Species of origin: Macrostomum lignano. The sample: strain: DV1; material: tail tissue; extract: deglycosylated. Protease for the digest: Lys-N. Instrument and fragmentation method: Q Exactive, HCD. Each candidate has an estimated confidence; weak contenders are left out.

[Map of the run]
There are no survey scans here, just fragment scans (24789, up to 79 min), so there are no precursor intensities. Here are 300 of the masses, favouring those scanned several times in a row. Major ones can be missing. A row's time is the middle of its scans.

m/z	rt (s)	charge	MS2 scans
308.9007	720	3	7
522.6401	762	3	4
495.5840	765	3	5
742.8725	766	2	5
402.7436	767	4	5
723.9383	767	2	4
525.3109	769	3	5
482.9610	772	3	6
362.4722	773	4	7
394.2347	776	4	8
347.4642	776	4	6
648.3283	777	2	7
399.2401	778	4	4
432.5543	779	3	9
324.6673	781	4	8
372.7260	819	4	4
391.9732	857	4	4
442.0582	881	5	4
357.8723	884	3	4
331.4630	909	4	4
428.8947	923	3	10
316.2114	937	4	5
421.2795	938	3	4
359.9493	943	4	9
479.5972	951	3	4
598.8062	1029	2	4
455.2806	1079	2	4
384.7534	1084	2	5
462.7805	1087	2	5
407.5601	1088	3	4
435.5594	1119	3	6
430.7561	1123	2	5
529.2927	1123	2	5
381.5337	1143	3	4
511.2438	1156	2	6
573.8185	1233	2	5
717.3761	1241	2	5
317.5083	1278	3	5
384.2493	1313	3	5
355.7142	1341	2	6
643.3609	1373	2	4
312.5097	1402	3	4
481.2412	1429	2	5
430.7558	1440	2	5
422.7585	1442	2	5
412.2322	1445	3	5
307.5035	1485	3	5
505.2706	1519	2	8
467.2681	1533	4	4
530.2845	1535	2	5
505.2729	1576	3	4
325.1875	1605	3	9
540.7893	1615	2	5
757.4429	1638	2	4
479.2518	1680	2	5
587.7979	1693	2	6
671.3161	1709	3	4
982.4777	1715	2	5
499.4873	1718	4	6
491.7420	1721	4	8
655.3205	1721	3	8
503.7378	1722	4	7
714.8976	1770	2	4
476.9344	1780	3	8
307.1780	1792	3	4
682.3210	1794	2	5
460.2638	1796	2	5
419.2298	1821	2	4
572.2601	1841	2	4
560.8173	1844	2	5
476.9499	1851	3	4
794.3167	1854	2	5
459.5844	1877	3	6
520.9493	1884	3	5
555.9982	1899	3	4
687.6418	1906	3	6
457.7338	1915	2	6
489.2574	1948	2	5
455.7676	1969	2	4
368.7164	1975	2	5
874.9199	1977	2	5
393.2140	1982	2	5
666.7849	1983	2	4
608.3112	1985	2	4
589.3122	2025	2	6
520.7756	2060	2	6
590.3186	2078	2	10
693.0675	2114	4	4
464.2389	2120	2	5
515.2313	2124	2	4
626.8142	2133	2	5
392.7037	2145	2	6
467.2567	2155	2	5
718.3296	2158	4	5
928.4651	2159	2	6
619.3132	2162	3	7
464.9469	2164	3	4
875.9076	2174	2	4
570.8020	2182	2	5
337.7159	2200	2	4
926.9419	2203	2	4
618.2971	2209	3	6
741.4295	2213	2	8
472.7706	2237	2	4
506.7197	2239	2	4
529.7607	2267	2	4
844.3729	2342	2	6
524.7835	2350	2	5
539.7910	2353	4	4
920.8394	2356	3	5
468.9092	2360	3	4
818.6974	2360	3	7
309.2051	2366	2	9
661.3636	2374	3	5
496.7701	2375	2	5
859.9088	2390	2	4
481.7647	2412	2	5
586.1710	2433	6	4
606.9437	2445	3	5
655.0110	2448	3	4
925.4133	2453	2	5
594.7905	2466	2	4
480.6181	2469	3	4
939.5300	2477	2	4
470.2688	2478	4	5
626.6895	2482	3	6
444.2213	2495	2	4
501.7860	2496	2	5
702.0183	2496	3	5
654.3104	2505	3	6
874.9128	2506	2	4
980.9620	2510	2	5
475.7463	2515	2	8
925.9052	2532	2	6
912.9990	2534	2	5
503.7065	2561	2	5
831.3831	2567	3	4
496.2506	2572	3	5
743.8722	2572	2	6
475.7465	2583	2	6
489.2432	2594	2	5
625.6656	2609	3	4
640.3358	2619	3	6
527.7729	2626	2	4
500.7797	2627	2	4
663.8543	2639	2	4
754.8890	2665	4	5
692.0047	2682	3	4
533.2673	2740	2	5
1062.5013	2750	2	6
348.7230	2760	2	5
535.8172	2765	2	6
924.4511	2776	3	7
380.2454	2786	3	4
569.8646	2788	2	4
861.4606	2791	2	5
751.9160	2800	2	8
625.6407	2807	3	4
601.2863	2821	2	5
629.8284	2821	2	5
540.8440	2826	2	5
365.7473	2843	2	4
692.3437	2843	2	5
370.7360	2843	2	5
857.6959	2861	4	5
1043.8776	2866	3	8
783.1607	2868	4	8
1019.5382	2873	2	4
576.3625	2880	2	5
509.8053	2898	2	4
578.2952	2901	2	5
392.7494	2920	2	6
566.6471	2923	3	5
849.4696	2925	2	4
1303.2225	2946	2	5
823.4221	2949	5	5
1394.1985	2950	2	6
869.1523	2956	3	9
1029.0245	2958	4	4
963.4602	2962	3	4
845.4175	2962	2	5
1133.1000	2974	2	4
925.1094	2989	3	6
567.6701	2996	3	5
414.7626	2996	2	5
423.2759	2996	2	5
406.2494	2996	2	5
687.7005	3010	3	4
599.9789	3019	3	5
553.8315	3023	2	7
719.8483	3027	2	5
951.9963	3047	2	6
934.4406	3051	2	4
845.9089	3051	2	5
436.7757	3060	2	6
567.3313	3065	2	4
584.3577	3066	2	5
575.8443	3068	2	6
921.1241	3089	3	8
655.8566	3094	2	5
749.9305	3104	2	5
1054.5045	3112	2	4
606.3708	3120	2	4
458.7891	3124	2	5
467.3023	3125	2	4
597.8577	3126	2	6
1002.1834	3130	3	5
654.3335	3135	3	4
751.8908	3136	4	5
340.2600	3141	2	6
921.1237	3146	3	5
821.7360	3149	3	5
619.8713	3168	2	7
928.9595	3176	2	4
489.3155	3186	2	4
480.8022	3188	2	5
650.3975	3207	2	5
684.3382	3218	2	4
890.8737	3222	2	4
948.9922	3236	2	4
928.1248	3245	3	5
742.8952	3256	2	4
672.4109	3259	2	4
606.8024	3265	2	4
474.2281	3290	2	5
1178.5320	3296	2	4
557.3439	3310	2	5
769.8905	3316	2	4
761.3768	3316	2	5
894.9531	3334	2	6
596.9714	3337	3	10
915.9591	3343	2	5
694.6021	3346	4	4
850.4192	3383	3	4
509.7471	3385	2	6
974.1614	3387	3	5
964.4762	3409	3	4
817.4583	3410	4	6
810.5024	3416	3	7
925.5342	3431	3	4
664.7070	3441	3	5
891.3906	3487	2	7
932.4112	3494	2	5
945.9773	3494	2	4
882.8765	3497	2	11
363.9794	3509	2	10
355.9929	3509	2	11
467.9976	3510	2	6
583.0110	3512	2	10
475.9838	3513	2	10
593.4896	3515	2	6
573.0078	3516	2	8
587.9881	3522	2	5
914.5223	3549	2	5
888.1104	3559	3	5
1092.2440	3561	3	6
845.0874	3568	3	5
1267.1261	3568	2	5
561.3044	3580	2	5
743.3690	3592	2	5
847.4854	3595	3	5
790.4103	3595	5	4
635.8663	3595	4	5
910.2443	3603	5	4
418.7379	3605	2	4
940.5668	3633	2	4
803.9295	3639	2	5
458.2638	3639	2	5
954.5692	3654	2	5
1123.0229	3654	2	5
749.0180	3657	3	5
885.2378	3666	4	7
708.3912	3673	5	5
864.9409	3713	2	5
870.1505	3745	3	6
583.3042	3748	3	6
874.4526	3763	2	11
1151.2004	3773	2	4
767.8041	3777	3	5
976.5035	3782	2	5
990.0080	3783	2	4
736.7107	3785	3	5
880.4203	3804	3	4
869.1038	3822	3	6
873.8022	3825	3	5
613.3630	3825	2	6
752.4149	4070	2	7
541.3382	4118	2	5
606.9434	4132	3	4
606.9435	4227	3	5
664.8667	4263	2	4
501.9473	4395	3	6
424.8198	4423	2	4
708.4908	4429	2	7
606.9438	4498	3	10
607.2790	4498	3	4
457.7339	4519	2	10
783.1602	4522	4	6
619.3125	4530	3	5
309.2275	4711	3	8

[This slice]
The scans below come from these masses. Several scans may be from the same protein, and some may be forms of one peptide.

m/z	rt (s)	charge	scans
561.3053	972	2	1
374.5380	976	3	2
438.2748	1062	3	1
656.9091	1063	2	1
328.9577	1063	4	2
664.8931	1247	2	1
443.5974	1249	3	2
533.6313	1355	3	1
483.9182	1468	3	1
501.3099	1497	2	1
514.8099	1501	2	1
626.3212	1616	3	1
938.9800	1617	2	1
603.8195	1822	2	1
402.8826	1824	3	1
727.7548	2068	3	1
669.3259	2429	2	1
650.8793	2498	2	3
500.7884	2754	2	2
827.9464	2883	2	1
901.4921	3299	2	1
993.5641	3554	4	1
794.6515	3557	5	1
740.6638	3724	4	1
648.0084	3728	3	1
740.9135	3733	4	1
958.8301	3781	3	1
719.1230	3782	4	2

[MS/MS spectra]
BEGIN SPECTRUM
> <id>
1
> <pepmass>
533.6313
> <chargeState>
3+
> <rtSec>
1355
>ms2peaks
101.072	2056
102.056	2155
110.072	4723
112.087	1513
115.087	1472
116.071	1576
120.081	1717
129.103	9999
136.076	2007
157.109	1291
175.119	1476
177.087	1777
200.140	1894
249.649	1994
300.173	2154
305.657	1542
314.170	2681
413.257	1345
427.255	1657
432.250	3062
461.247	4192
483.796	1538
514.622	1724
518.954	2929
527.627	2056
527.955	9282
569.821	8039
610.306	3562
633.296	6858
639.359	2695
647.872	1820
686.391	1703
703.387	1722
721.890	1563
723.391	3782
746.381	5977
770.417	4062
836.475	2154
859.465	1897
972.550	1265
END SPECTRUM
Peak labels: 101.072: imm(Q) | 102.056: imm(E) | 112.087: imm(R-NH3) | 177.087: y2 | 249.649: b4(2+) | 305.657: b5-NH3(2+) | 314.170: b5(2+) | 427.255: b7(2+) | 461.247: y4 | 483.796: b8(2+) | 527.627: parent-H2O(3+) | 527.955: parent-NH3(3+) | 569.821: b10(2+) | 610.306: b5-NH3 | 633.296: y6 | 639.359: b11-NH3(2+) | 647.872: b11(2+) | 703.387: b12-NH3(2+) | 721.890: y13(2+) | 723.391: b6-NH3 | 746.381: y7 | 836.475: b7-NH3 | 859.465: y8 | 972.550: y9
Candidate sequences:
1) RGQRELIIGDRQTG 0.99

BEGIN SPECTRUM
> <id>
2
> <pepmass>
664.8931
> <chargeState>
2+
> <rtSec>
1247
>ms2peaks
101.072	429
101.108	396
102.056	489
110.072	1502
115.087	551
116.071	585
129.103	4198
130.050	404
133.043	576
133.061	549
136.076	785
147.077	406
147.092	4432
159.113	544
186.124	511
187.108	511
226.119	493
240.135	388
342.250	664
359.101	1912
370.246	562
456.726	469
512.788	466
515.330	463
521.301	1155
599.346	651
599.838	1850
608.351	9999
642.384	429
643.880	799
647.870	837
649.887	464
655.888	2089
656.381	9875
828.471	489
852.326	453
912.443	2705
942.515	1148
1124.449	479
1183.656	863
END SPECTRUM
Peak labels: 101.108: a1 | 186.124: b2 | 240.135: b3-NH3 | 342.250: a4 | 370.246: b4 | 512.788: b10-NH3(2+) | 515.330: y5 | 521.301: b10(2+) | 599.346: b12(2+) | 655.888: parent-H2O(2+) | 656.381: parent-NH3(2+) | 828.471: y8-NH3 | 942.515: y9-NH3 | 1183.656: y12-NH3
Candidate sequences:
1) KGAINSSRARVGL 0.90

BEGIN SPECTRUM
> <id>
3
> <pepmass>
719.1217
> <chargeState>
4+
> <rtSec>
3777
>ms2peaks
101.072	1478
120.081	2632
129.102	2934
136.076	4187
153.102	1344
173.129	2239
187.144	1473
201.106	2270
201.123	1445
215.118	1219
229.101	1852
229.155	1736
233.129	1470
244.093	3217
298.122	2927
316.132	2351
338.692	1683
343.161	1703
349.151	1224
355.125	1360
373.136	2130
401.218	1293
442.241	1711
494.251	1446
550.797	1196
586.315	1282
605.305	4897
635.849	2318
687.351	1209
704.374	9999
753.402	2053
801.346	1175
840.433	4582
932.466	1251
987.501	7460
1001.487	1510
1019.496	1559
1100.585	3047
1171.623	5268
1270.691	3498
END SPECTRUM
Peak labels: 101.072: imm(Q) | 120.081: b2-H2O(2+) | 136.076: imm(Y) | 173.129: int SI-CO | 201.106: int PM-CO | 201.123: int SI | 229.101: int PM | 244.093: int DQ | 298.122: int PMS-H2O | 316.132: int PMS | 343.161: int DQV | 349.151: int GQY | 355.125: int EDQ-H2O | 373.136: int EDQ | 401.218: b7(2+) | 442.241: b4 | 494.251: y9(2+) | 550.797: y10(2+) | 586.315: y11(2+) | 605.305: b5 | 635.849: y12(2+) | 687.351: b6-NH3 | 704.374: b6 | 753.402: y7 | 840.433: y8 | 932.466: b8 | 987.501: y9 | 1001.487: b9-H2O | 1019.496: b9 | 1100.585: y10 | 1171.623: y11 | 1270.691: y12
Candidate sequences:
1) KQGQYVPMSIEDQVVAIFSGVRGHLD 0.90

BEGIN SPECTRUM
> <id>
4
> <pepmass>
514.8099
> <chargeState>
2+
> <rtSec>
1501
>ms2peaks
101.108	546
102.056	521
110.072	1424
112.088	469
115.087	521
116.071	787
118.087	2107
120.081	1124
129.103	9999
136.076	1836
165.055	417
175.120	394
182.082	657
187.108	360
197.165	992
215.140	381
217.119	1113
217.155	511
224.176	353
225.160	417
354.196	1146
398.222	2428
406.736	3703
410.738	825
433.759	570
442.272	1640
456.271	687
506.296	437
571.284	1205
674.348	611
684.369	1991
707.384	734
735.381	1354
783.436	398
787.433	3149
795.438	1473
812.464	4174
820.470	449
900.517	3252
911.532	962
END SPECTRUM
Peak labels: 101.108: a1 | 102.056: imm(E) | 112.088: imm(R-NH3) | 118.087: y1 | 217.155: y2 | 224.176: b2-H2O | 225.160: b2-NH3 | 398.222: b7-NH3(2+) | 406.736: b7(2+) | 456.271: b8(2+) | 506.296: parent-NH3(2+) | 674.348: y6 | 787.433: y7 | 795.438: b7-NH3 | 812.464: b7 | 900.517: y8 | 911.532: b8
Candidate sequences:
1) KLIREGDVV 0.98

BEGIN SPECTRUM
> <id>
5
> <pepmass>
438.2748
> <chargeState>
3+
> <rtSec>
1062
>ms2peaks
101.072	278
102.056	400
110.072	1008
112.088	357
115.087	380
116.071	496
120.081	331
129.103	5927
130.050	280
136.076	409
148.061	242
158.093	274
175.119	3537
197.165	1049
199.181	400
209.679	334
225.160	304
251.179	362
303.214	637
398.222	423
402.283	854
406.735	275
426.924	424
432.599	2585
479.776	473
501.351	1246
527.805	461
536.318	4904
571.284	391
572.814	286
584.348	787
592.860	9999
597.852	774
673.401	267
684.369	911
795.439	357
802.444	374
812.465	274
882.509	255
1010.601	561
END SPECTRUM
Compared with scan 4, this peptide measures about 284.20 Da heavier. Shared peaks include scan 4's b7 and b7(2+). Shifted by that mass: scan 4's y1 to 402.283 (y3 here), y2 to 501.351 (y4 here).
Peak labels: 102.056: imm(E) | 112.088: imm(R-NH3) | 158.093: y1-NH3 | 175.119: y1 | 225.160: b2-NH3 | 251.179: y4(2+) | 303.214: y2 | 398.222: b7-NH3(2+) | 402.283: y3 | 406.735: b7(2+) | 432.599: parent-NH3(3+) | 479.776: y8(2+) | 501.351: y4 | 527.805: y9-NH3(2+) | 536.318: y9(2+) | 584.348: y10-NH3(2+) | 592.860: y10(2+) | 673.401: y6 | 795.439: b7-NH3 | 802.444: y7 | 812.465: b7 | 1010.601: b9
Candidate sequences:
1) KLIREGDVVKR 0.99

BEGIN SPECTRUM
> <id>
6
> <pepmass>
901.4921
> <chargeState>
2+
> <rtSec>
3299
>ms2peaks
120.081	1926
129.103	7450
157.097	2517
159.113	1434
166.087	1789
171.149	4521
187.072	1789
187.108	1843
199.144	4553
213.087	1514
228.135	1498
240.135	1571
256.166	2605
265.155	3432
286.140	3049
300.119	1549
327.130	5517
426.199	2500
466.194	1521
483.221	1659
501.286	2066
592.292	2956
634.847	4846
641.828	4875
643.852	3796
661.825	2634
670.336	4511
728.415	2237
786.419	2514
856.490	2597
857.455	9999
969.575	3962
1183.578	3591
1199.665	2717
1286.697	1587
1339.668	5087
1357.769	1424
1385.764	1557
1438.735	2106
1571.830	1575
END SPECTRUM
Peak labels: 120.081: imm(F) | 166.087: y1 | 256.166: int VGV | 265.155: y2 | 327.130: int PDN | 426.199: int PDNV | 483.221: int PDNVG | 501.286: b5 | 592.292: b11(2+) | 641.828: b12(2+) | 661.825: b13-NH3(2+) | 670.336: b13(2+) | 728.415: b7 | 857.455: b8 | 1183.578: b11 | 1339.668: b13 | 1438.735: b14
Candidate sequences:
1) KGMALNLEPDNVGVVVF 0.90

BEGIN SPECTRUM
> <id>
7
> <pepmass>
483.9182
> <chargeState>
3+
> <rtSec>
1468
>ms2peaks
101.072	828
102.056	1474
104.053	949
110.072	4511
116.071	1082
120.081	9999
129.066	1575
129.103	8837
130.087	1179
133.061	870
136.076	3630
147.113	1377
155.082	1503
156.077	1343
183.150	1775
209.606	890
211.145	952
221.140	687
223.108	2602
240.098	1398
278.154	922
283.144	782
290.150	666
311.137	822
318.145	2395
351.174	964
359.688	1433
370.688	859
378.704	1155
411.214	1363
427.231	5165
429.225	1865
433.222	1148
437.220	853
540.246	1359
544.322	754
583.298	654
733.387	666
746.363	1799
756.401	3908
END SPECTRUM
Peak labels: 101.072: imm(Q) | 102.056: a1 | 110.072: imm(H) | 120.081: imm(F) | 156.077: y1 | 240.098: b2-H2O | 290.150: y5-NH3(2+) | 311.137: b3-H2O | 733.387: y6
Candidate sequences:
1) EQAFLQHVRANH 0.25
2) other 0.75

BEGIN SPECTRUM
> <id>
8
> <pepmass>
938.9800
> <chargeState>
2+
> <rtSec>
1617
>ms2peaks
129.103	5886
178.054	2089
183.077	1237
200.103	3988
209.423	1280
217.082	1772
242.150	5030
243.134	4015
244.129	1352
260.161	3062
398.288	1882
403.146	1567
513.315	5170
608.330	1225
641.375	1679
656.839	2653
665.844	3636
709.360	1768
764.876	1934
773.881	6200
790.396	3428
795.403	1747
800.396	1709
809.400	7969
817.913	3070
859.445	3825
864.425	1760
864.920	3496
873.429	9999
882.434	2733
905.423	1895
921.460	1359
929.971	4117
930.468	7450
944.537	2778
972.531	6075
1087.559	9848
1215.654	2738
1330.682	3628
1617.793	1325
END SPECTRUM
Peak labels: 200.103: int AQ | 217.082: int SE | 242.150: y2-H2O | 243.134: y2-NH3 | 244.129: int DK | 260.161: y2 | 398.288: b3 | 403.146: int DSEA | 513.315: b4 | 608.330: b10(2+) | 641.375: b5 | 656.839: b11-H2O(2+) | 665.844: b11(2+) | 709.360: b12(2+) | 764.876: b13-H2O(2+) | 773.881: b13(2+) | 790.396: y7 | 800.396: b14-H2O(2+) | 809.400: b14(2+) | 859.445: b7 | 864.425: b15-H2O(2+) | 864.920: b15-NH3(2+) | 873.429: b15(2+) | 905.423: y8 | 929.971: parent-H2O(2+) | 930.468: parent-NH3(2+) | 944.537: a8 | 972.531: b8 | 1087.559: b9 | 1215.654: b10 | 1330.682: b11 | 1617.793: b14
Candidate sequences:
1) KIRDQSMIDKDSEAQL 0.99

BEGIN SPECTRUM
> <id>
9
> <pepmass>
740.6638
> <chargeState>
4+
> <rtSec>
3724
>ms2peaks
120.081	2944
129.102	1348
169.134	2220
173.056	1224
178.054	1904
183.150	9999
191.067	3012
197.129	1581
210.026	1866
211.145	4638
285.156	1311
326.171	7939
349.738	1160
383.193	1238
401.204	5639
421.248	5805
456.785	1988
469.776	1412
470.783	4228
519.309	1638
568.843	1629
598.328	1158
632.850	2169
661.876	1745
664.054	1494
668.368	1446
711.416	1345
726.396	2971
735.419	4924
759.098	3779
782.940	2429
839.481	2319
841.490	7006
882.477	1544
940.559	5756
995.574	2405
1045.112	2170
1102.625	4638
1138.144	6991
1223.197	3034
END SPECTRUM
Peak labels: 169.134: int VP-CO | 173.056: y2-H2O | 183.150: int PI-CO | 191.067: y2 | 197.129: int VP | 211.145: int PI | 285.156: int LGN | 326.171: int PID | 383.193: y4-H2O | 401.204: y4 | 421.248: b8(2+) | 470.783: b9(2+) | 519.309: b10(2+) | 568.843: b11(2+) | 661.876: b13(2+) | 664.054: b19(3+) | 726.396: b14(2+) | 735.419: b21(3+) | 759.098: b22(3+) | 782.940: b15(2+) | 839.481: b16(2+) | 841.490: b8 | 940.559: b9 | 995.574: b19(2+) | 1045.112: b20(2+) | 1102.625: b21(2+) | 1138.144: b22(2+) | 1223.197: b24(2+)
Candidate sequences:
1) KRTGAIVDVPVGEELLGRVVDALGNPIDG 0.99

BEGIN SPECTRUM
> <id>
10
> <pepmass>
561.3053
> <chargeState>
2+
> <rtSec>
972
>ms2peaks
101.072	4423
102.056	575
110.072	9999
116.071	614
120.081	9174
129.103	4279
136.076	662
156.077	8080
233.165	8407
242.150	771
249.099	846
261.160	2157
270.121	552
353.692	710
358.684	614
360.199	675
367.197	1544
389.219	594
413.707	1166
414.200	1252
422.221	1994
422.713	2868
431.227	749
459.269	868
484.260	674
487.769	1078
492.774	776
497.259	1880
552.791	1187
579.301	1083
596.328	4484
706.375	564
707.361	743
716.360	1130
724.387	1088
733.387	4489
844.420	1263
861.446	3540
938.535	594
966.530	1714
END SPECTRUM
Peak labels: 101.072: imm(Q) | 110.072: imm(H) | 120.081: imm(F) | 156.077: y1 | 233.165: a2 | 242.150: int LQ | 261.160: b2 | 270.121: y2 | 358.684: y6-NH3(2+) | 367.197: y6(2+) | 389.219: b3 | 422.713: y7-NH3(2+) | 431.227: y7(2+) | 487.769: y8(2+) | 497.259: y4 | 552.791: parent-NH3(2+) | 579.301: y5-NH3 | 596.328: y5 | 716.360: y6-NH3 | 733.387: y6 | 844.420: y7-NH3 | 861.446: y7 | 938.535: a8 | 966.530: b8
Candidate sequences:
1) FLQHVRANH 0.99

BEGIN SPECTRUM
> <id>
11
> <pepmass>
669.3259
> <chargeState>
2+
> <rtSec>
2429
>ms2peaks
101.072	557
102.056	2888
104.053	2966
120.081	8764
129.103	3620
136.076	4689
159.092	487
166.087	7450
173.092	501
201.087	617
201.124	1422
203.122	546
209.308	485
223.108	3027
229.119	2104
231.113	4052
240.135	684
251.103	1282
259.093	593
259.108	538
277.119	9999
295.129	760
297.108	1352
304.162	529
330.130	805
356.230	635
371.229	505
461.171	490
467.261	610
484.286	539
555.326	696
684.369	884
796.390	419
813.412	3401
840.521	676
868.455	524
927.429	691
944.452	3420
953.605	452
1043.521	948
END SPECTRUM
Peak labels: 101.072: imm(Q) | 102.056: imm(E) | 104.053: imm(M) | 120.081: imm(F) | 166.087: y1 | 173.092: int AE-CO | 201.087: int AE | 201.124: int VE-CO | 229.119: int VE | 259.093: int EE | 277.119: y2-H2O | 295.129: y2 | 330.130: int AEE | 356.230: b3 | 461.171: int AEEM | 467.261: b4-NH3 | 484.286: b4 | 555.326: b5 | 684.369: b6 | 796.390: b7-NH3 | 813.412: b7 | 927.429: b8-NH3 | 944.452: b8 | 1043.521: b9
Candidate sequences:
1) KNIQAEEMVEF 0.99

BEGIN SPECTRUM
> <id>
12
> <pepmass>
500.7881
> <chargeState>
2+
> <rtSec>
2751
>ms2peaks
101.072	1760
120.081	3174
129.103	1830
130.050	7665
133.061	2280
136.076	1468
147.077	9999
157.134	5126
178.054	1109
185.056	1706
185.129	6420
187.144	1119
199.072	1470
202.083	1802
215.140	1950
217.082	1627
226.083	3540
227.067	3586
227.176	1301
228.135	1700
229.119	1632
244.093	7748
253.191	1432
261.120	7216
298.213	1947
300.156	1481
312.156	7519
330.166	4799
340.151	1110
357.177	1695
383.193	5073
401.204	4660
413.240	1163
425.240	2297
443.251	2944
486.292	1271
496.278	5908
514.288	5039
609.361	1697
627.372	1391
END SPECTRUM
Peak labels: 101.072: imm(Q) | 130.050: y1-NH3 | 147.077: y1 | 157.134: a2 | 185.129: b2 | 187.144: int TI-CO | 199.072: int DT-H2O | 215.140: int TI | 217.082: int DT | 227.176: int II | 228.135: int IN | 229.119: int ID | 244.093: y2-NH3 | 261.120: y2 | 298.213: b3 | 300.156: int AID | 312.156: int IDT-H2O | 330.166: int IDT | 357.177: y3-NH3 | 401.204: int AIDT | 413.240: b4 | 443.251: int IDTI | 486.292: a5 | 496.278: b5-H2O | 514.288: b5 | 609.361: b6-H2O | 627.372: b6
Candidate sequences:
1) IAIDTIINQ 0.99

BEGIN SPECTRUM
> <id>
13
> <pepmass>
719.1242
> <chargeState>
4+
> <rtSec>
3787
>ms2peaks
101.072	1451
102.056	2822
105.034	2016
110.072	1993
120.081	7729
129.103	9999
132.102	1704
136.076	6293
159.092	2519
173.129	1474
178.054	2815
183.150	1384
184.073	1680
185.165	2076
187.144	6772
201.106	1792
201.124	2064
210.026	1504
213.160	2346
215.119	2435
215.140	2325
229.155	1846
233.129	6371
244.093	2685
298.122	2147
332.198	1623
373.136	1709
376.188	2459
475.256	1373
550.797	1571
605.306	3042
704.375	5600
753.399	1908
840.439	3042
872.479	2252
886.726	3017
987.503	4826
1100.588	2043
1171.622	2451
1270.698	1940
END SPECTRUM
Same precursor as scan 3 and at about the same time. Shared peaks include that scan's b6, y7, y8, y9, y10, y10(2+), y11 and y12.
Peak labels: 101.072: imm(Q) | 102.056: imm(E) | 110.072: imm(H) | 120.081: imm(F) | 136.076: imm(Y) | 332.198: int AIF | 373.136: int EDQ | 550.797: y10(2+) | 605.306: b5 | 704.375: b6 | 753.399: y7 | 840.439: y8 | 987.503: y9 | 1100.588: y10 | 1171.622: y11 | 1270.698: y12
Candidate sequences:
1) KQGQYVPMSIEDQVVAIFSGVRGHLD 0.90

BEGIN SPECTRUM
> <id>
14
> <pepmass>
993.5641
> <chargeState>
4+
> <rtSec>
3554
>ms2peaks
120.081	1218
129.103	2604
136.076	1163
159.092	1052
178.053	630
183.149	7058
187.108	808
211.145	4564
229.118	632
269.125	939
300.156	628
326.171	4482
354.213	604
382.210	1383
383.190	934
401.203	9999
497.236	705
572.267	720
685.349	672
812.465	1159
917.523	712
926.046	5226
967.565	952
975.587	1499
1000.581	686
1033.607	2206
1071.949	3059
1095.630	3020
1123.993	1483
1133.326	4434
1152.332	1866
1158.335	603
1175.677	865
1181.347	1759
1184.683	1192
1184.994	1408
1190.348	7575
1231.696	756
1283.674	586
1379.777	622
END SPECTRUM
Peak labels: 183.149: int PI-CO | 211.145: int PI | 229.118: int ID | 269.125: int GNP | 300.156: int DAL | 326.171: int PID | 382.210: int LGNP | 383.190: y4-H2O | 401.203: y4 | 497.236: y5-H2O | 572.267: y6 | 685.349: y7 | 812.465: b7 | 926.046: b17(2+) | 967.565: b27(3+) | 975.587: b18(2+) | 1000.581: b28(3+) | 1033.607: b29(3+) | 1071.949: b30(3+) | 1095.630: b31(3+) | 1133.326: b32(3+) | 1152.332: b33(3+) | 1190.348: b34(3+)
Candidate sequences:
1) KLIREGDVVKRTGAIVDVPVGEELLGRVVDALGNPIDG as its M+2 isotope 0.90

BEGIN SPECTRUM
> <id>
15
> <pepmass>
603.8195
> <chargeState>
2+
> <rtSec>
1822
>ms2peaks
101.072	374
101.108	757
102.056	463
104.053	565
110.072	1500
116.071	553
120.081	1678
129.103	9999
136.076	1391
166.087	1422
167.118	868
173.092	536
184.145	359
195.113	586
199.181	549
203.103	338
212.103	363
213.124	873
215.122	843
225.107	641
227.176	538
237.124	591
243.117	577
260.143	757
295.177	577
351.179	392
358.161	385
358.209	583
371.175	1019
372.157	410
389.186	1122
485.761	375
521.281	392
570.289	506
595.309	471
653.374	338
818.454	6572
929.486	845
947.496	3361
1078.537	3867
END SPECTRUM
Peak labels: 101.108: a1 | 102.056: imm(E) | 104.053: imm(M) | 120.081: imm(F) | 166.087: y1 | 173.092: int TA | 212.103: int PN | 237.124: y2 | 243.117: b2-NH3 | 260.143: b2 | 295.177: y5-H2O(2+) | 371.175: b3-H2O | 372.157: b3-NH3 | 389.186: b3 | 485.761: b8(2+) | 521.281: b9(2+) | 595.309: parent-NH3(2+) | 653.374: int PNRITA | 818.454: y7 | 929.486: y8-H2O | 947.496: y8 | 1078.537: y9
Candidate sequences:
1) KMEPNRITAF 0.99

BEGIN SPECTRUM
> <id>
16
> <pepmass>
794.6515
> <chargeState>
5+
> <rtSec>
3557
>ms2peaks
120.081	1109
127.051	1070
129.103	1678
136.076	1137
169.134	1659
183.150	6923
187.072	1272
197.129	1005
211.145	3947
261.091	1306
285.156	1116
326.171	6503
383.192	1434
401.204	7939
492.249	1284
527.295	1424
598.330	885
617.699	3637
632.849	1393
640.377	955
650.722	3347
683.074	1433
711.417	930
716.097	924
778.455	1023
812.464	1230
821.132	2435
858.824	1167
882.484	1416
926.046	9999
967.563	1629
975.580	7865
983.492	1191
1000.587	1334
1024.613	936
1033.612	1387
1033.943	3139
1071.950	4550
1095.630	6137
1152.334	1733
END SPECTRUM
Compared with scan 9, this peptide measures about 1009.60 Da heavier. The peaks in common include scan 9's y4. Moved by the same mass, divided by the ion's charge: that scan's b8(2+) to 926.046 (b17(2+) here), b9(2+) to 975.580 (b18(2+) here), b19(3+) to 1000.587 (b28(3+) here), b21(3+) to 1071.950 (b30(3+) here), b22(3+) to 1095.630 (b31(3+) here).
Peak labels: 169.134: b3-H2O(2+) | 183.150: int PI-CO | 187.072: int EG | 197.129: int VP | 211.145: int PI | 285.156: int LGN | 326.171: int PID | 383.192: y4-H2O | 401.204: y4 | 617.699: b17(3+) | 650.722: b18(3+) | 683.074: b19(3+) | 716.097: b20(3+) | 812.464: b7 | 821.132: b23(3+) | 858.824: b24(3+) | 926.046: b17(2+) | 967.563: b27(3+) | 975.580: b18(2+) | 1000.587: b28(3+) | 1033.612: b29(3+) | 1033.943: b29(3+)+i | 1071.950: b30(3+) | 1095.630: b31(3+) | 1152.334: b33(3+)
Candidate sequences:
1) KLIREGDVVKRTGAIVDVPVGEELLGRVVDALGNPIDG 0.90

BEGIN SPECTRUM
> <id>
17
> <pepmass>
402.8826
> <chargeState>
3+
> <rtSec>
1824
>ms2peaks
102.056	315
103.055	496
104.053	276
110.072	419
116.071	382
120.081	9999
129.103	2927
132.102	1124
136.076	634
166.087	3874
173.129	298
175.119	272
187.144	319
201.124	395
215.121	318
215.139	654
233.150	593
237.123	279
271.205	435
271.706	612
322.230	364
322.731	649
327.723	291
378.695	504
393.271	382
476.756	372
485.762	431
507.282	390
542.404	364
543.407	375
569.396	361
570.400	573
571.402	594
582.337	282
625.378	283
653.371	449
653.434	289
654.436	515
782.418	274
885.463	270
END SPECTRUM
Same neutral mass as scan 15, at another charge and at about the same time. Recurring here: that scan's b8(2+), y1 and y2.
Peak labels: 102.056: imm(E) | 104.053: imm(M) | 120.081: imm(F) | 166.087: y1 | 187.144: int IT-CO | 215.139: int IT | 237.123: y2 | 378.695: b6(2+) | 476.756: b8-H2O(2+) | 485.762: b8(2+) | 582.337: int PNRIT | 653.371: int PNRITA
Candidate sequences:
1) KMEPNRITAF 0.80
2) other 0.20

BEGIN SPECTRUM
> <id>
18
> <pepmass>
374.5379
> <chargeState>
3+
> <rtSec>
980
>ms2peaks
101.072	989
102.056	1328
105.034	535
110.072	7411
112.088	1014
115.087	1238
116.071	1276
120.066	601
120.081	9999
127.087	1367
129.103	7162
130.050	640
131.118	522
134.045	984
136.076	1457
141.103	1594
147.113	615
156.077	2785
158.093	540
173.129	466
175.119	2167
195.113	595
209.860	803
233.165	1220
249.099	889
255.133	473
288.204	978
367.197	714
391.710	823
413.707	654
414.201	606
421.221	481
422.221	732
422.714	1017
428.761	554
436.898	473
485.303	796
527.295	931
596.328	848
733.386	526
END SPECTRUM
Same neutral mass as scan 10, at another charge and at about the same time. The peaks in common include scan 10's y1, y5, y6 and y6(2+).
Peak labels: 101.072: imm(Q) | 110.072: imm(H) | 112.088: imm(R-NH3) | 120.081: imm(F) | 156.077: y1 | 233.165: a2 | 255.133: b4-NH3(2+) | 367.197: y6(2+) | 422.714: y7-NH3(2+) | 596.328: y5 | 733.386: y6
Candidate sequences:
1) FLQHVRANH 0.70
2) other 0.30

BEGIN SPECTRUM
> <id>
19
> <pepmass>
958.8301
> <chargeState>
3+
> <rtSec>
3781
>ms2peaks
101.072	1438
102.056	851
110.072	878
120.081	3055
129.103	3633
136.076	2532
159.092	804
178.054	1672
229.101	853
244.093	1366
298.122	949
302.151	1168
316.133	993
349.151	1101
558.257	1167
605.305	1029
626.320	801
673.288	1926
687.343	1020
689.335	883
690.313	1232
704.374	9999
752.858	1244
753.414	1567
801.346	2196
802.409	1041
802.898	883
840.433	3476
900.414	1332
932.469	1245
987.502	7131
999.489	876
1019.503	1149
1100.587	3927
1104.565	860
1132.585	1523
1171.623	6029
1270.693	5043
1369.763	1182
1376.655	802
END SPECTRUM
Peak labels: 101.072: imm(Q) | 102.056: imm(E) | 110.072: imm(H) | 120.081: b2-H2O(2+) | 136.076: imm(Y) | 229.101: int PM | 244.093: int DQ | 298.122: int PMS-H2O | 316.133: int PMS | 349.151: int GQY | 558.257: int PMSIE | 605.305: b5 | 673.288: int PMSIED | 687.343: b6-NH3 | 704.374: b6 | 752.858: b13(2+) | 840.433: y8 | 932.469: b8 | 987.502: y9 | 1019.503: b9 | 1100.587: y10 | 1132.585: b10 | 1171.623: y11 | 1270.693: y12 | 1369.763: y13 | 1376.655: b12
Candidate sequences:
1) KQGQYVPMSIEDQVVAIFSGVRGHLD as its M+1 isotope 0.99

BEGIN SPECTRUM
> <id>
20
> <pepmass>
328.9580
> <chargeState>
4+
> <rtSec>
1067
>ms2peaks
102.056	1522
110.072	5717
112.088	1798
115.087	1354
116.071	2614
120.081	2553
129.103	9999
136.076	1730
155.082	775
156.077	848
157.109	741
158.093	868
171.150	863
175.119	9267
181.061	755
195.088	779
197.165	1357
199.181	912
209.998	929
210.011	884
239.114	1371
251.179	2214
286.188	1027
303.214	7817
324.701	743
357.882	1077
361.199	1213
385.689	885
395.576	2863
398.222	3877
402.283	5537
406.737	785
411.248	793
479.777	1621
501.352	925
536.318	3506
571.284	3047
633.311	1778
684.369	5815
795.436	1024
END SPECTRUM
Same neutral mass as scan 5, in a different charge state and at about the same time. The peaks in common include scan 5's b7(2+), y1, y2, y3, y4, y4(2+), y8(2+) and y9(2+).
Peak labels: 102.056: imm(E) | 112.088: imm(R-NH3) | 157.109: y1-H2O | 158.093: y1-NH3 | 175.119: y1 | 251.179: y4(2+) | 286.188: y2-NH3 | 303.214: y2 | 324.701: parent-NH3(4+) | 357.882: y9(3+) | 395.576: y10(3+) | 398.222: b7-NH3(2+) | 402.283: y3 | 406.737: b7(2+) | 479.777: y8(2+) | 501.352: y4 | 536.318: y9(2+) | 795.436: b7-NH3
Candidate sequences:
1) KLIREGDVVKR 0.99

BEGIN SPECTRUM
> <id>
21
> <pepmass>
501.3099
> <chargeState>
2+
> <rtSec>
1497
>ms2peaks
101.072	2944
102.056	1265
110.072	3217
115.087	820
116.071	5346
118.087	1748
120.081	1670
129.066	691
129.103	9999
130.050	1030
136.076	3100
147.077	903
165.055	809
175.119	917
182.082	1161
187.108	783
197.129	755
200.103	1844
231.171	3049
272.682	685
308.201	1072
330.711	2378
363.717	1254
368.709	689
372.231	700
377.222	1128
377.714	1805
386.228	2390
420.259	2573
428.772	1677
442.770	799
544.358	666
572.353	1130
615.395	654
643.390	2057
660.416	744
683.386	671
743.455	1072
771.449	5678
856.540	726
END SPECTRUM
Peak labels: 101.072: imm(Q) | 118.087: y1 | 231.171: y2 | 377.222: b7-H2O(2+) | 377.714: b7-NH3(2+) | 386.228: b7(2+) | 442.770: b8(2+) | 544.358: a5 | 572.353: b5 | 615.395: a6 | 643.390: b6 | 743.455: a7 | 771.449: b7
Candidate sequences:
1) KRSTVAQLV 0.99

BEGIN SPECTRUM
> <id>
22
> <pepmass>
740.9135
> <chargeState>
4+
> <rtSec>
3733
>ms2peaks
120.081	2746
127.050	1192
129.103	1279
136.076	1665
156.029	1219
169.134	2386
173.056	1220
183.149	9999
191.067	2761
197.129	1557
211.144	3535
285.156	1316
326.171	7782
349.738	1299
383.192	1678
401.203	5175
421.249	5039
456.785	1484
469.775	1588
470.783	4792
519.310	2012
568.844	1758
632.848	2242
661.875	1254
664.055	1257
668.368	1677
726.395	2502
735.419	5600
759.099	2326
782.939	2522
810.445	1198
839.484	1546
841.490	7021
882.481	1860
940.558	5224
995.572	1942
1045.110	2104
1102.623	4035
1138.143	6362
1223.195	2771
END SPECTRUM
Peak labels: 169.134: int VP-CO | 173.056: y2-H2O | 183.149: int PI-CO | 191.067: y2 | 197.129: int VP | 211.144: int PI | 285.156: int LGN | 326.171: int PID | 383.192: y4-H2O | 401.203: y4 | 421.249: b8(2+) | 470.783: b9(2+) | 519.310: b10(2+) | 568.844: b11(2+) | 661.875: b13(2+) | 664.055: b19(3+) | 726.395: b14(2+) | 735.419: b21(3+) | 759.099: b22(3+) | 782.939: b15(2+) | 810.445: y16-H2O(2+) | 839.484: b16(2+) | 841.490: b8 | 940.558: b9 | 995.572: b19(2+) | 1045.110: b20(2+) | 1102.623: b21(2+) | 1138.143: b22(2+) | 1223.195: b24(2+)
Candidate sequences:
1) KRTGAIVDVPVGEELLGRVVDALGNPIDG as its M+1 isotope 0.98

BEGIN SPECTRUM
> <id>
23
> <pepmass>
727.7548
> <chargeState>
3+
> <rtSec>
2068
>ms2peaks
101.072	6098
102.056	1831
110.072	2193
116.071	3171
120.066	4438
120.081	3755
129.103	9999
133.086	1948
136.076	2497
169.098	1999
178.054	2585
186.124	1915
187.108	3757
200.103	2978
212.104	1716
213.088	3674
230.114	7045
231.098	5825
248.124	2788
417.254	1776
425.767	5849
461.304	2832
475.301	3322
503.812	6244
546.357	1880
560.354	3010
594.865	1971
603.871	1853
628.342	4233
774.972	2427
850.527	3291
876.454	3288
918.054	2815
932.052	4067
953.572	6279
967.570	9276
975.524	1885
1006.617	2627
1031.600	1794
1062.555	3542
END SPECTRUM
Peak labels: 101.072: imm(Q) | 102.056: y1-H2O | 120.066: y1 | 169.098: b2-NH3 | 186.124: b2 | 187.108: int SV | 200.103: int AQ | 230.114: y2-H2O | 231.098: y2-NH3 | 248.124: y2 | 417.254: b8-NH3(2+) | 425.767: b8(2+) | 475.301: b9(2+) | 503.812: b10(2+) | 560.354: b11(2+) | 594.865: b12-H2O(2+) | 603.871: b12(2+) | 774.972: b15(2+) | 850.527: b8 | 876.454: y9 | 932.052: b19(2+) | 967.570: b20(2+) | 975.524: y10 | 1006.617: b10 | 1031.600: b21(2+) | 1062.555: y11
Candidate sequences:
1) KGIRPAINVGLSVSRVGSAAQT 0.99

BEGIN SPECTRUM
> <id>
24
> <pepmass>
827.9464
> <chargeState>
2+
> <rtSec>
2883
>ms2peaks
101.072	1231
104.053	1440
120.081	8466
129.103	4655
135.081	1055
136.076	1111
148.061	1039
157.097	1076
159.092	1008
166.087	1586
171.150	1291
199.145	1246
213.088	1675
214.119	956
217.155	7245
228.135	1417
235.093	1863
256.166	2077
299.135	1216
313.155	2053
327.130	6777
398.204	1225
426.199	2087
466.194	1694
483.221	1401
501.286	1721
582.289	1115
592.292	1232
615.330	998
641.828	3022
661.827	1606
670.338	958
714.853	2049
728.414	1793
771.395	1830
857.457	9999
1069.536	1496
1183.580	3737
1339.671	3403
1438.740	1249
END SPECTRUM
Compared with scan 6, this peptide measures about 147.09 Da lighter. Shared peaks include scan 6's b7, b8, b11, b11(2+), b12(2+), b13, b13(2+) and b14.
Peak labels: 104.053: imm(M) | 129.103: int VG-CO | 157.097: int VG | 199.145: y2-H2O | 213.088: int PD | 214.119: int NV | 217.155: y2 | 228.135: int LN | 256.166: int VGV | 327.130: int PDN | 426.199: int PDNV | 483.221: int PDNVG | 501.286: b5 | 582.289: int PDNVGV | 592.292: b11(2+) | 615.330: b6 | 641.828: b12(2+) | 661.827: b13-NH3(2+) | 670.338: b13(2+) | 728.414: b7 | 857.457: b8 | 1069.536: b10 | 1183.580: b11 | 1339.671: b13 | 1438.740: b14
Candidate sequences:
1) KGMALNLEPDNVGVVV 0.99

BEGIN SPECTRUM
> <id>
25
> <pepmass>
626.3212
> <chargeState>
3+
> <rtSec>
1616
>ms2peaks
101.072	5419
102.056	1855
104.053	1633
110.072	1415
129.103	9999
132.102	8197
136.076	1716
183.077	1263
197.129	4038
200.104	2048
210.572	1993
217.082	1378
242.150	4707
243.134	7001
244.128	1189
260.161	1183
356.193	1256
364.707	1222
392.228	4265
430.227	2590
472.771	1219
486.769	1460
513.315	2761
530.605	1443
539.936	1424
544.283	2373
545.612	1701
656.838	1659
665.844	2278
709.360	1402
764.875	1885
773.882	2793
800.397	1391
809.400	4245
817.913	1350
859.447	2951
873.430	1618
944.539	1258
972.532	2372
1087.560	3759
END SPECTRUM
The same neutral mass as scan 8, in a different charge state and at about the same time. Recurring here: that scan's b8, b9, b11(2+), b12(2+), b13(2+), b14(2+), b15(2+) and y2.
Peak labels: 101.072: imm(Q) | 102.056: imm(E) | 104.053: imm(M) | 132.102: y1 | 200.104: int AQ | 217.082: int SE | 242.150: y2-H2O | 243.134: y2-NH3 | 244.128: int DK | 260.161: y2 | 356.193: b6-NH3(2+) | 364.707: b6(2+) | 430.227: b7(2+) | 486.769: b8(2+) | 513.315: b4 | 544.283: b9(2+) | 656.838: b11-H2O(2+) | 665.844: b11(2+) | 709.360: b12(2+) | 764.875: b13-H2O(2+) | 773.882: b13(2+) | 800.397: b14-H2O(2+) | 809.400: b14(2+) | 859.447: b7 | 873.430: b15(2+) | 944.539: a8 | 972.532: b8 | 1087.560: b9
Candidate sequences:
1) KIRDQSMIDKDSEAQL 0.99

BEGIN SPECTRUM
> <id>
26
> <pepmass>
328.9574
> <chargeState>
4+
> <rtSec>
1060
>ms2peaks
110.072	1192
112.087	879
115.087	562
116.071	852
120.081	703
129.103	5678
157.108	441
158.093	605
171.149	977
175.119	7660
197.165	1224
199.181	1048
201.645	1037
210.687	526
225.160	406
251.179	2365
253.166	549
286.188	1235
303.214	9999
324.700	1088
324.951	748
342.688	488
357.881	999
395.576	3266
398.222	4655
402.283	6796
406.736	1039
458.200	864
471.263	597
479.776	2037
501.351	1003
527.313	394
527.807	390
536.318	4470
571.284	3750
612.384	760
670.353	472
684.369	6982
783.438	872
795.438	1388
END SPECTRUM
Same neutral mass as scan 5, at another charge and at about the same time. Shared peaks include that scan's b7(2+), y1, y2, y3, y4, y4(2+), y8(2+) and y9(2+).
Peak labels: 112.087: imm(R-NH3) | 157.108: y1-H2O | 158.093: y1-NH3 | 175.119: y1 | 201.645: y3(2+) | 225.160: b2-NH3 | 251.179: y4(2+) | 286.188: y2-NH3 | 303.214: y2 | 324.700: parent-NH3(4+) | 324.951: parent-NH3(4+)+i | 357.881: y9(3+) | 395.576: y10(3+) | 398.222: b7-NH3(2+) | 402.283: y3 | 406.736: b7(2+) | 458.200: int REGD | 471.263: y8-NH3(2+) | 479.776: y8(2+) | 501.351: y4 | 527.313: y9-H2O(2+) | 527.807: y9-NH3(2+) | 536.318: y9(2+) | 795.438: b7-NH3
Candidate sequences:
1) KLIREGDVVKR 0.99

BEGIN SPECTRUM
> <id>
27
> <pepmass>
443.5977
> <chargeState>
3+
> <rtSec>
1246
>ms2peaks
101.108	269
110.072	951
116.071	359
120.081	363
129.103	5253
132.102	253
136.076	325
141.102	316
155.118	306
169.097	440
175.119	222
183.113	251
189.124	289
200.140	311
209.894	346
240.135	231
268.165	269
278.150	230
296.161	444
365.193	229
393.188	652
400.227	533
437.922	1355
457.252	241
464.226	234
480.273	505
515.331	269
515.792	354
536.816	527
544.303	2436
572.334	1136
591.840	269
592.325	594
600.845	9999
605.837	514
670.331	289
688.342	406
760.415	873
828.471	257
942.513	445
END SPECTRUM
Peak labels: 101.108: a1 | 132.102: y1 | 169.097: b2-NH3 | 189.124: y2 | 240.135: b3-NH3 | 437.922: parent-NH3(3+) | 480.273: y9(2+) | 515.331: y5 | 536.816: y10(2+) | 572.334: y11(2+) | 591.840: y12-H2O(2+) | 600.845: y12(2+) | 828.471: y8-NH3 | 942.513: y9-NH3
Candidate sequences:
1) KGAINSSRARVGL 0.99

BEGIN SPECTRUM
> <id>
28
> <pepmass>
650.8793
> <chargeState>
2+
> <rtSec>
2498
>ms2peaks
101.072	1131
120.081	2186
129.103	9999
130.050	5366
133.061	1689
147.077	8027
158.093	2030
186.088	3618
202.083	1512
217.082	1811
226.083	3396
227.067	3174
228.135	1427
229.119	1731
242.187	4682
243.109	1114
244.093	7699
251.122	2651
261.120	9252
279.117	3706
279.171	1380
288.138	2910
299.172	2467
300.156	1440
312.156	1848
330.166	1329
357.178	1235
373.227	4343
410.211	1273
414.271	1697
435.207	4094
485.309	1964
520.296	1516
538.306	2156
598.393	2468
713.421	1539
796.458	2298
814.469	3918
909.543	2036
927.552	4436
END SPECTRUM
Against scan 12, the neutral mass is about 300.18 Da heavier. Recurring here: that scan's y1 and y2. Shifted by that mass: that scan's b2 to 485.309 (b5 here), b3 to 598.393 (b6 here), b4 to 713.421 (b7 here), b5 to 814.469 (b8 here), b6 to 927.552 (b9 here).
Peak labels: 101.072: imm(Q) | 130.050: y1-NH3 | 147.077: y1 | 217.082: int DT | 228.135: int IN | 229.119: int ID | 243.109: y2-H2O | 244.093: y2-NH3 | 261.120: y2 | 300.156: int AID | 312.156: int IDT-H2O | 330.166: int IDT | 357.178: y3-NH3 | 414.271: b4 | 485.309: b5 | 598.393: b6 | 713.421: b7 | 796.458: b8-H2O | 814.469: b8 | 909.543: b9-H2O | 927.552: b9
Candidate sequences:
1) KTAIAIDTIINQ 0.99

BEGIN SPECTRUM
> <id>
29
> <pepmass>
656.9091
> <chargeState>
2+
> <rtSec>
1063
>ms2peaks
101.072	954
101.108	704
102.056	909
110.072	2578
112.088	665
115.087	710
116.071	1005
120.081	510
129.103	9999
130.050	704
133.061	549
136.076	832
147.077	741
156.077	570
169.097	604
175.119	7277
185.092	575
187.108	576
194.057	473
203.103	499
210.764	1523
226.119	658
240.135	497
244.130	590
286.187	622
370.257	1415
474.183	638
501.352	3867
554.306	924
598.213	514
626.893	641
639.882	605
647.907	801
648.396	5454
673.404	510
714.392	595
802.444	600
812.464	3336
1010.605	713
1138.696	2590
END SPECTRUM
The same neutral mass as scan 5, at another charge and at about the same time. Shared peaks include scan 5's b7, b9, y1, y4, y6 and y7.
Peak labels: 101.108: a1 | 102.056: imm(E) | 112.088: imm(R-NH3) | 175.119: y1 | 286.187: y2-NH3 | 501.352: y4 | 647.907: parent-H2O(2+) | 648.396: parent-NH3(2+) | 673.404: y6 | 802.444: y7 | 812.464: b7 | 1010.605: b9 | 1138.696: b10
Candidate sequences:
1) KLIREGDVVKR 0.99

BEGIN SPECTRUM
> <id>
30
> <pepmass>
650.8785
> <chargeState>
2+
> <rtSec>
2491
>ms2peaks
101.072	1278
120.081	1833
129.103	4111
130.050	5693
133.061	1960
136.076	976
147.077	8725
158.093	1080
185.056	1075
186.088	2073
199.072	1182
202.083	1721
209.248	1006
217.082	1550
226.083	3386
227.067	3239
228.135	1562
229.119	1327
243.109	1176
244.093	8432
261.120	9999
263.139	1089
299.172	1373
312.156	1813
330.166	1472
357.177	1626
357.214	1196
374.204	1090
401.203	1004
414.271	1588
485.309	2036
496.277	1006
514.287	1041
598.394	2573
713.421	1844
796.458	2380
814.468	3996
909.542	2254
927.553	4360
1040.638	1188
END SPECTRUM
Same precursor as scan 28 and at about the same time. Shared peaks include that scan's b4, b5, b6, b7, b8, b9, y1 and y2.
Peak labels: 101.072: imm(Q) | 130.050: y1-NH3 | 147.077: y1 | 199.072: int DT-H2O | 217.082: int DT | 228.135: int IN | 229.119: int ID | 243.109: y2-H2O | 244.093: y2-NH3 | 261.120: y2 | 312.156: int IDT-H2O | 330.166: int IDT | 357.177: y3-NH3 | 357.214: b7(2+) | 374.204: y3 | 401.203: int AIDT | 414.271: b4 | 485.309: b5 | 598.394: b6 | 713.421: b7 | 796.458: b8-H2O | 814.468: b8 | 909.542: b9-H2O | 927.553: b9 | 1040.638: b10
Candidate sequences:
1) KTAIAIDTIINQ 0.99

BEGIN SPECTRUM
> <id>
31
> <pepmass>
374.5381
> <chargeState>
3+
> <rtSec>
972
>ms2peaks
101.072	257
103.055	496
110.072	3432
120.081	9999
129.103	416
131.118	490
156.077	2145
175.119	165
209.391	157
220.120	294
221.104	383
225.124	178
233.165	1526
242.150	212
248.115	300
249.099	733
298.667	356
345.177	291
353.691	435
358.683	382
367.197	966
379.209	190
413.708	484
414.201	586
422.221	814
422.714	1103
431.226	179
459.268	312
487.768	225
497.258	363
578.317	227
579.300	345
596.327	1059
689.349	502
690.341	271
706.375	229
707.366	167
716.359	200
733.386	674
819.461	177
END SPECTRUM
Same neutral mass as scan 10, at another charge and at about the same time. Shared peaks include that scan's y1, y4, y5, y6, y6(2+), y7(2+) and y8(2+).
Peak labels: 101.072: imm(Q) | 110.072: imm(H) | 120.081: imm(F) | 156.077: y1 | 233.165: a2 | 242.150: int LQ | 298.667: y5(2+) | 358.683: y6-NH3(2+) | 367.197: y6(2+) | 379.209: int LQH | 422.714: y7-NH3(2+) | 431.226: y7(2+) | 487.768: y8(2+) | 497.258: y4 | 579.300: y5-NH3 | 596.327: y5 | 716.359: y6-NH3 | 733.386: y6
Candidate sequences:
1) FLQHVRANH 0.99

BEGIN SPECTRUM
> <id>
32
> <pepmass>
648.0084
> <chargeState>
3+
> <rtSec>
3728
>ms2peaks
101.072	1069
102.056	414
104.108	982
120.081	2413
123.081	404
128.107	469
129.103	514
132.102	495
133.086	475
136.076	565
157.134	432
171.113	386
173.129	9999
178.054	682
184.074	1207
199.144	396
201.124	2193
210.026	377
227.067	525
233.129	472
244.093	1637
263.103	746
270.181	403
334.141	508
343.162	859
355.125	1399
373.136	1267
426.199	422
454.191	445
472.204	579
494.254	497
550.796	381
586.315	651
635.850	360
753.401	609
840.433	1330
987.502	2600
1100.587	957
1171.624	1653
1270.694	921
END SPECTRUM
Against scan 3, the neutral mass is about 931.45 Da lighter. The peaks in common include that scan's y9, y9(2+), y10, y10(2+), y11, y11(2+), y12 and y12(2+).
Peak labels: 101.072: imm(Q) | 102.056: imm(E) | 120.081: imm(F) | 171.113: int VA | 173.129: a2 | 199.144: int VV | 201.124: b2 | 244.093: int DQ | 270.181: int VVA | 343.162: int DQV | 355.125: int EDQ-H2O | 373.136: int EDQ | 472.204: int EDQV | 494.254: y9(2+) | 550.796: y10(2+) | 586.315: y11(2+) | 635.850: y12(2+) | 753.401: y7 | 840.433: y8 | 987.502: y9 | 1100.587: y10 | 1171.624: y11 | 1270.694: y12
Candidate sequences:
1) SIEDQVVAIFSGVRGHLD 0.90

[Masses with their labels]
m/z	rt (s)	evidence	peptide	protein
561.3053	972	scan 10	FLQHVRANH	ATP synthase subunit alpha (A0A1I8I806)
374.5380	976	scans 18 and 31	FLQHVRANH	ATP synthase subunit alpha (A0A1I8I806)
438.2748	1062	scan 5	KLIREGDVVKR	ATP synthase subunit alpha (A0A1I8I806)
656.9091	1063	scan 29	KLIREGDVVKR	ATP synthase subunit alpha (A0A1I8I806)
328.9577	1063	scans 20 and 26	KLIREGDVVKR	ATP synthase subunit alpha (A0A1I8I806)
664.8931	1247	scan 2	KGAINSSRARVGL	ATP synthase subunit alpha (A0A1I8I806)
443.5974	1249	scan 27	KGAINSSRARVGL	ATP synthase subunit alpha (A0A1I8I806)
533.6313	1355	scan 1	RGQRELIIGDRQTG	ATP synthase subunit alpha (A0A1I8I806)
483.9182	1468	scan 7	EQAFLQHVRANH (only a guess)	ATP synthase subunit alpha (A0A1I8I806), if the peptide is right
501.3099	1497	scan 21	KRSTVAQLV	ATP synthase subunit alpha (A0A1I8I806)
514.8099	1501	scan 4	KLIREGDVV	ATP synthase subunit alpha (A0A1I8I806)
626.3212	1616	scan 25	KIRDQSMIDKDSEAQL	ATP synthase subunit alpha (A0A1I8I806)
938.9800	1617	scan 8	KIRDQSMIDKDSEAQL	ATP synthase subunit alpha (A0A1I8I806)
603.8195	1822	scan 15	KMEPNRITAF	ATP synthase subunit alpha (A0A1I8I806)
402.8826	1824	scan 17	KMEPNRITAF (uncertain)	ATP synthase subunit alpha (A0A1I8I806), if the peptide is right
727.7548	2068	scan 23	KGIRPAINVGLSVSRVGSAAQT	ATP synthase subunit alpha (A0A1I8I806)
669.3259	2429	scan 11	KNIQAEEMVEF	ATP synthase subunit alpha (A0A1I8I806)
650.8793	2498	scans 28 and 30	KTAIAIDTIINQ	ATP synthase subunit alpha (A0A1I8I806)
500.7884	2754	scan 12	IAIDTIINQ	ATP synthase subunit alpha (A0A1I8I806)
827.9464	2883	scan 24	KGMALNLEPDNVGVVV	ATP synthase subunit alpha (A0A1I8I806)
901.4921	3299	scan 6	KGMALNLEPDNVGVVVF	ATP synthase subunit alpha (A0A1I8I806)
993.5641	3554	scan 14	KLIREGDVVKRTGAIVDVPVGEELLGRVVDALGNPIDG as its M+2 isotope	ATP synthase subunit alpha (A0A1I8I806)
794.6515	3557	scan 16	KLIREGDVVKRTGAIVDVPVGEELLGRVVDALGNPIDG	ATP synthase subunit alpha (A0A1I8I806)
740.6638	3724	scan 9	KRTGAIVDVPVGEELLGRVVDALGNPIDG	ATP synthase subunit alpha (A0A1I8I806)
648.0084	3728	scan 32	SIEDQVVAIFSGVRGHLD	ATP synthase subunit alpha (A0A1I8I806)
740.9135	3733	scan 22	KRTGAIVDVPVGEELLGRVVDALGNPIDG as its M+1 isotope	ATP synthase subunit alpha (A0A1I8I806)
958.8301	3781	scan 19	KQGQYVPMSIEDQVVAIFSGVRGHLD as its M+1 isotope	ATP synthase subunit alpha (A0A1I8I806)
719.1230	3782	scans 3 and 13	KQGQYVPMSIEDQVVAIFSGVRGHLD	ATP synthase subunit alpha (A0A1I8I806)

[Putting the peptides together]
- Scans 1, 2, 3, 4, 5, 6, 8, 9, 10, 11, 12, 13, 14, 15, 16, 19, 20, 21, 22, 23, 24, 25, 26, 27, 28, 29, 30, 31 and 32: 18 peptides of ATP synthase subunit alpha (A0A1I8I806). These scans cover residues 519-529, 534-550, 554-604, 634-659, 682-690, 832-853, 902-937, 941-949 and 955-970 of its 986 residues. Scans 7, 17 and 18 may belong here too.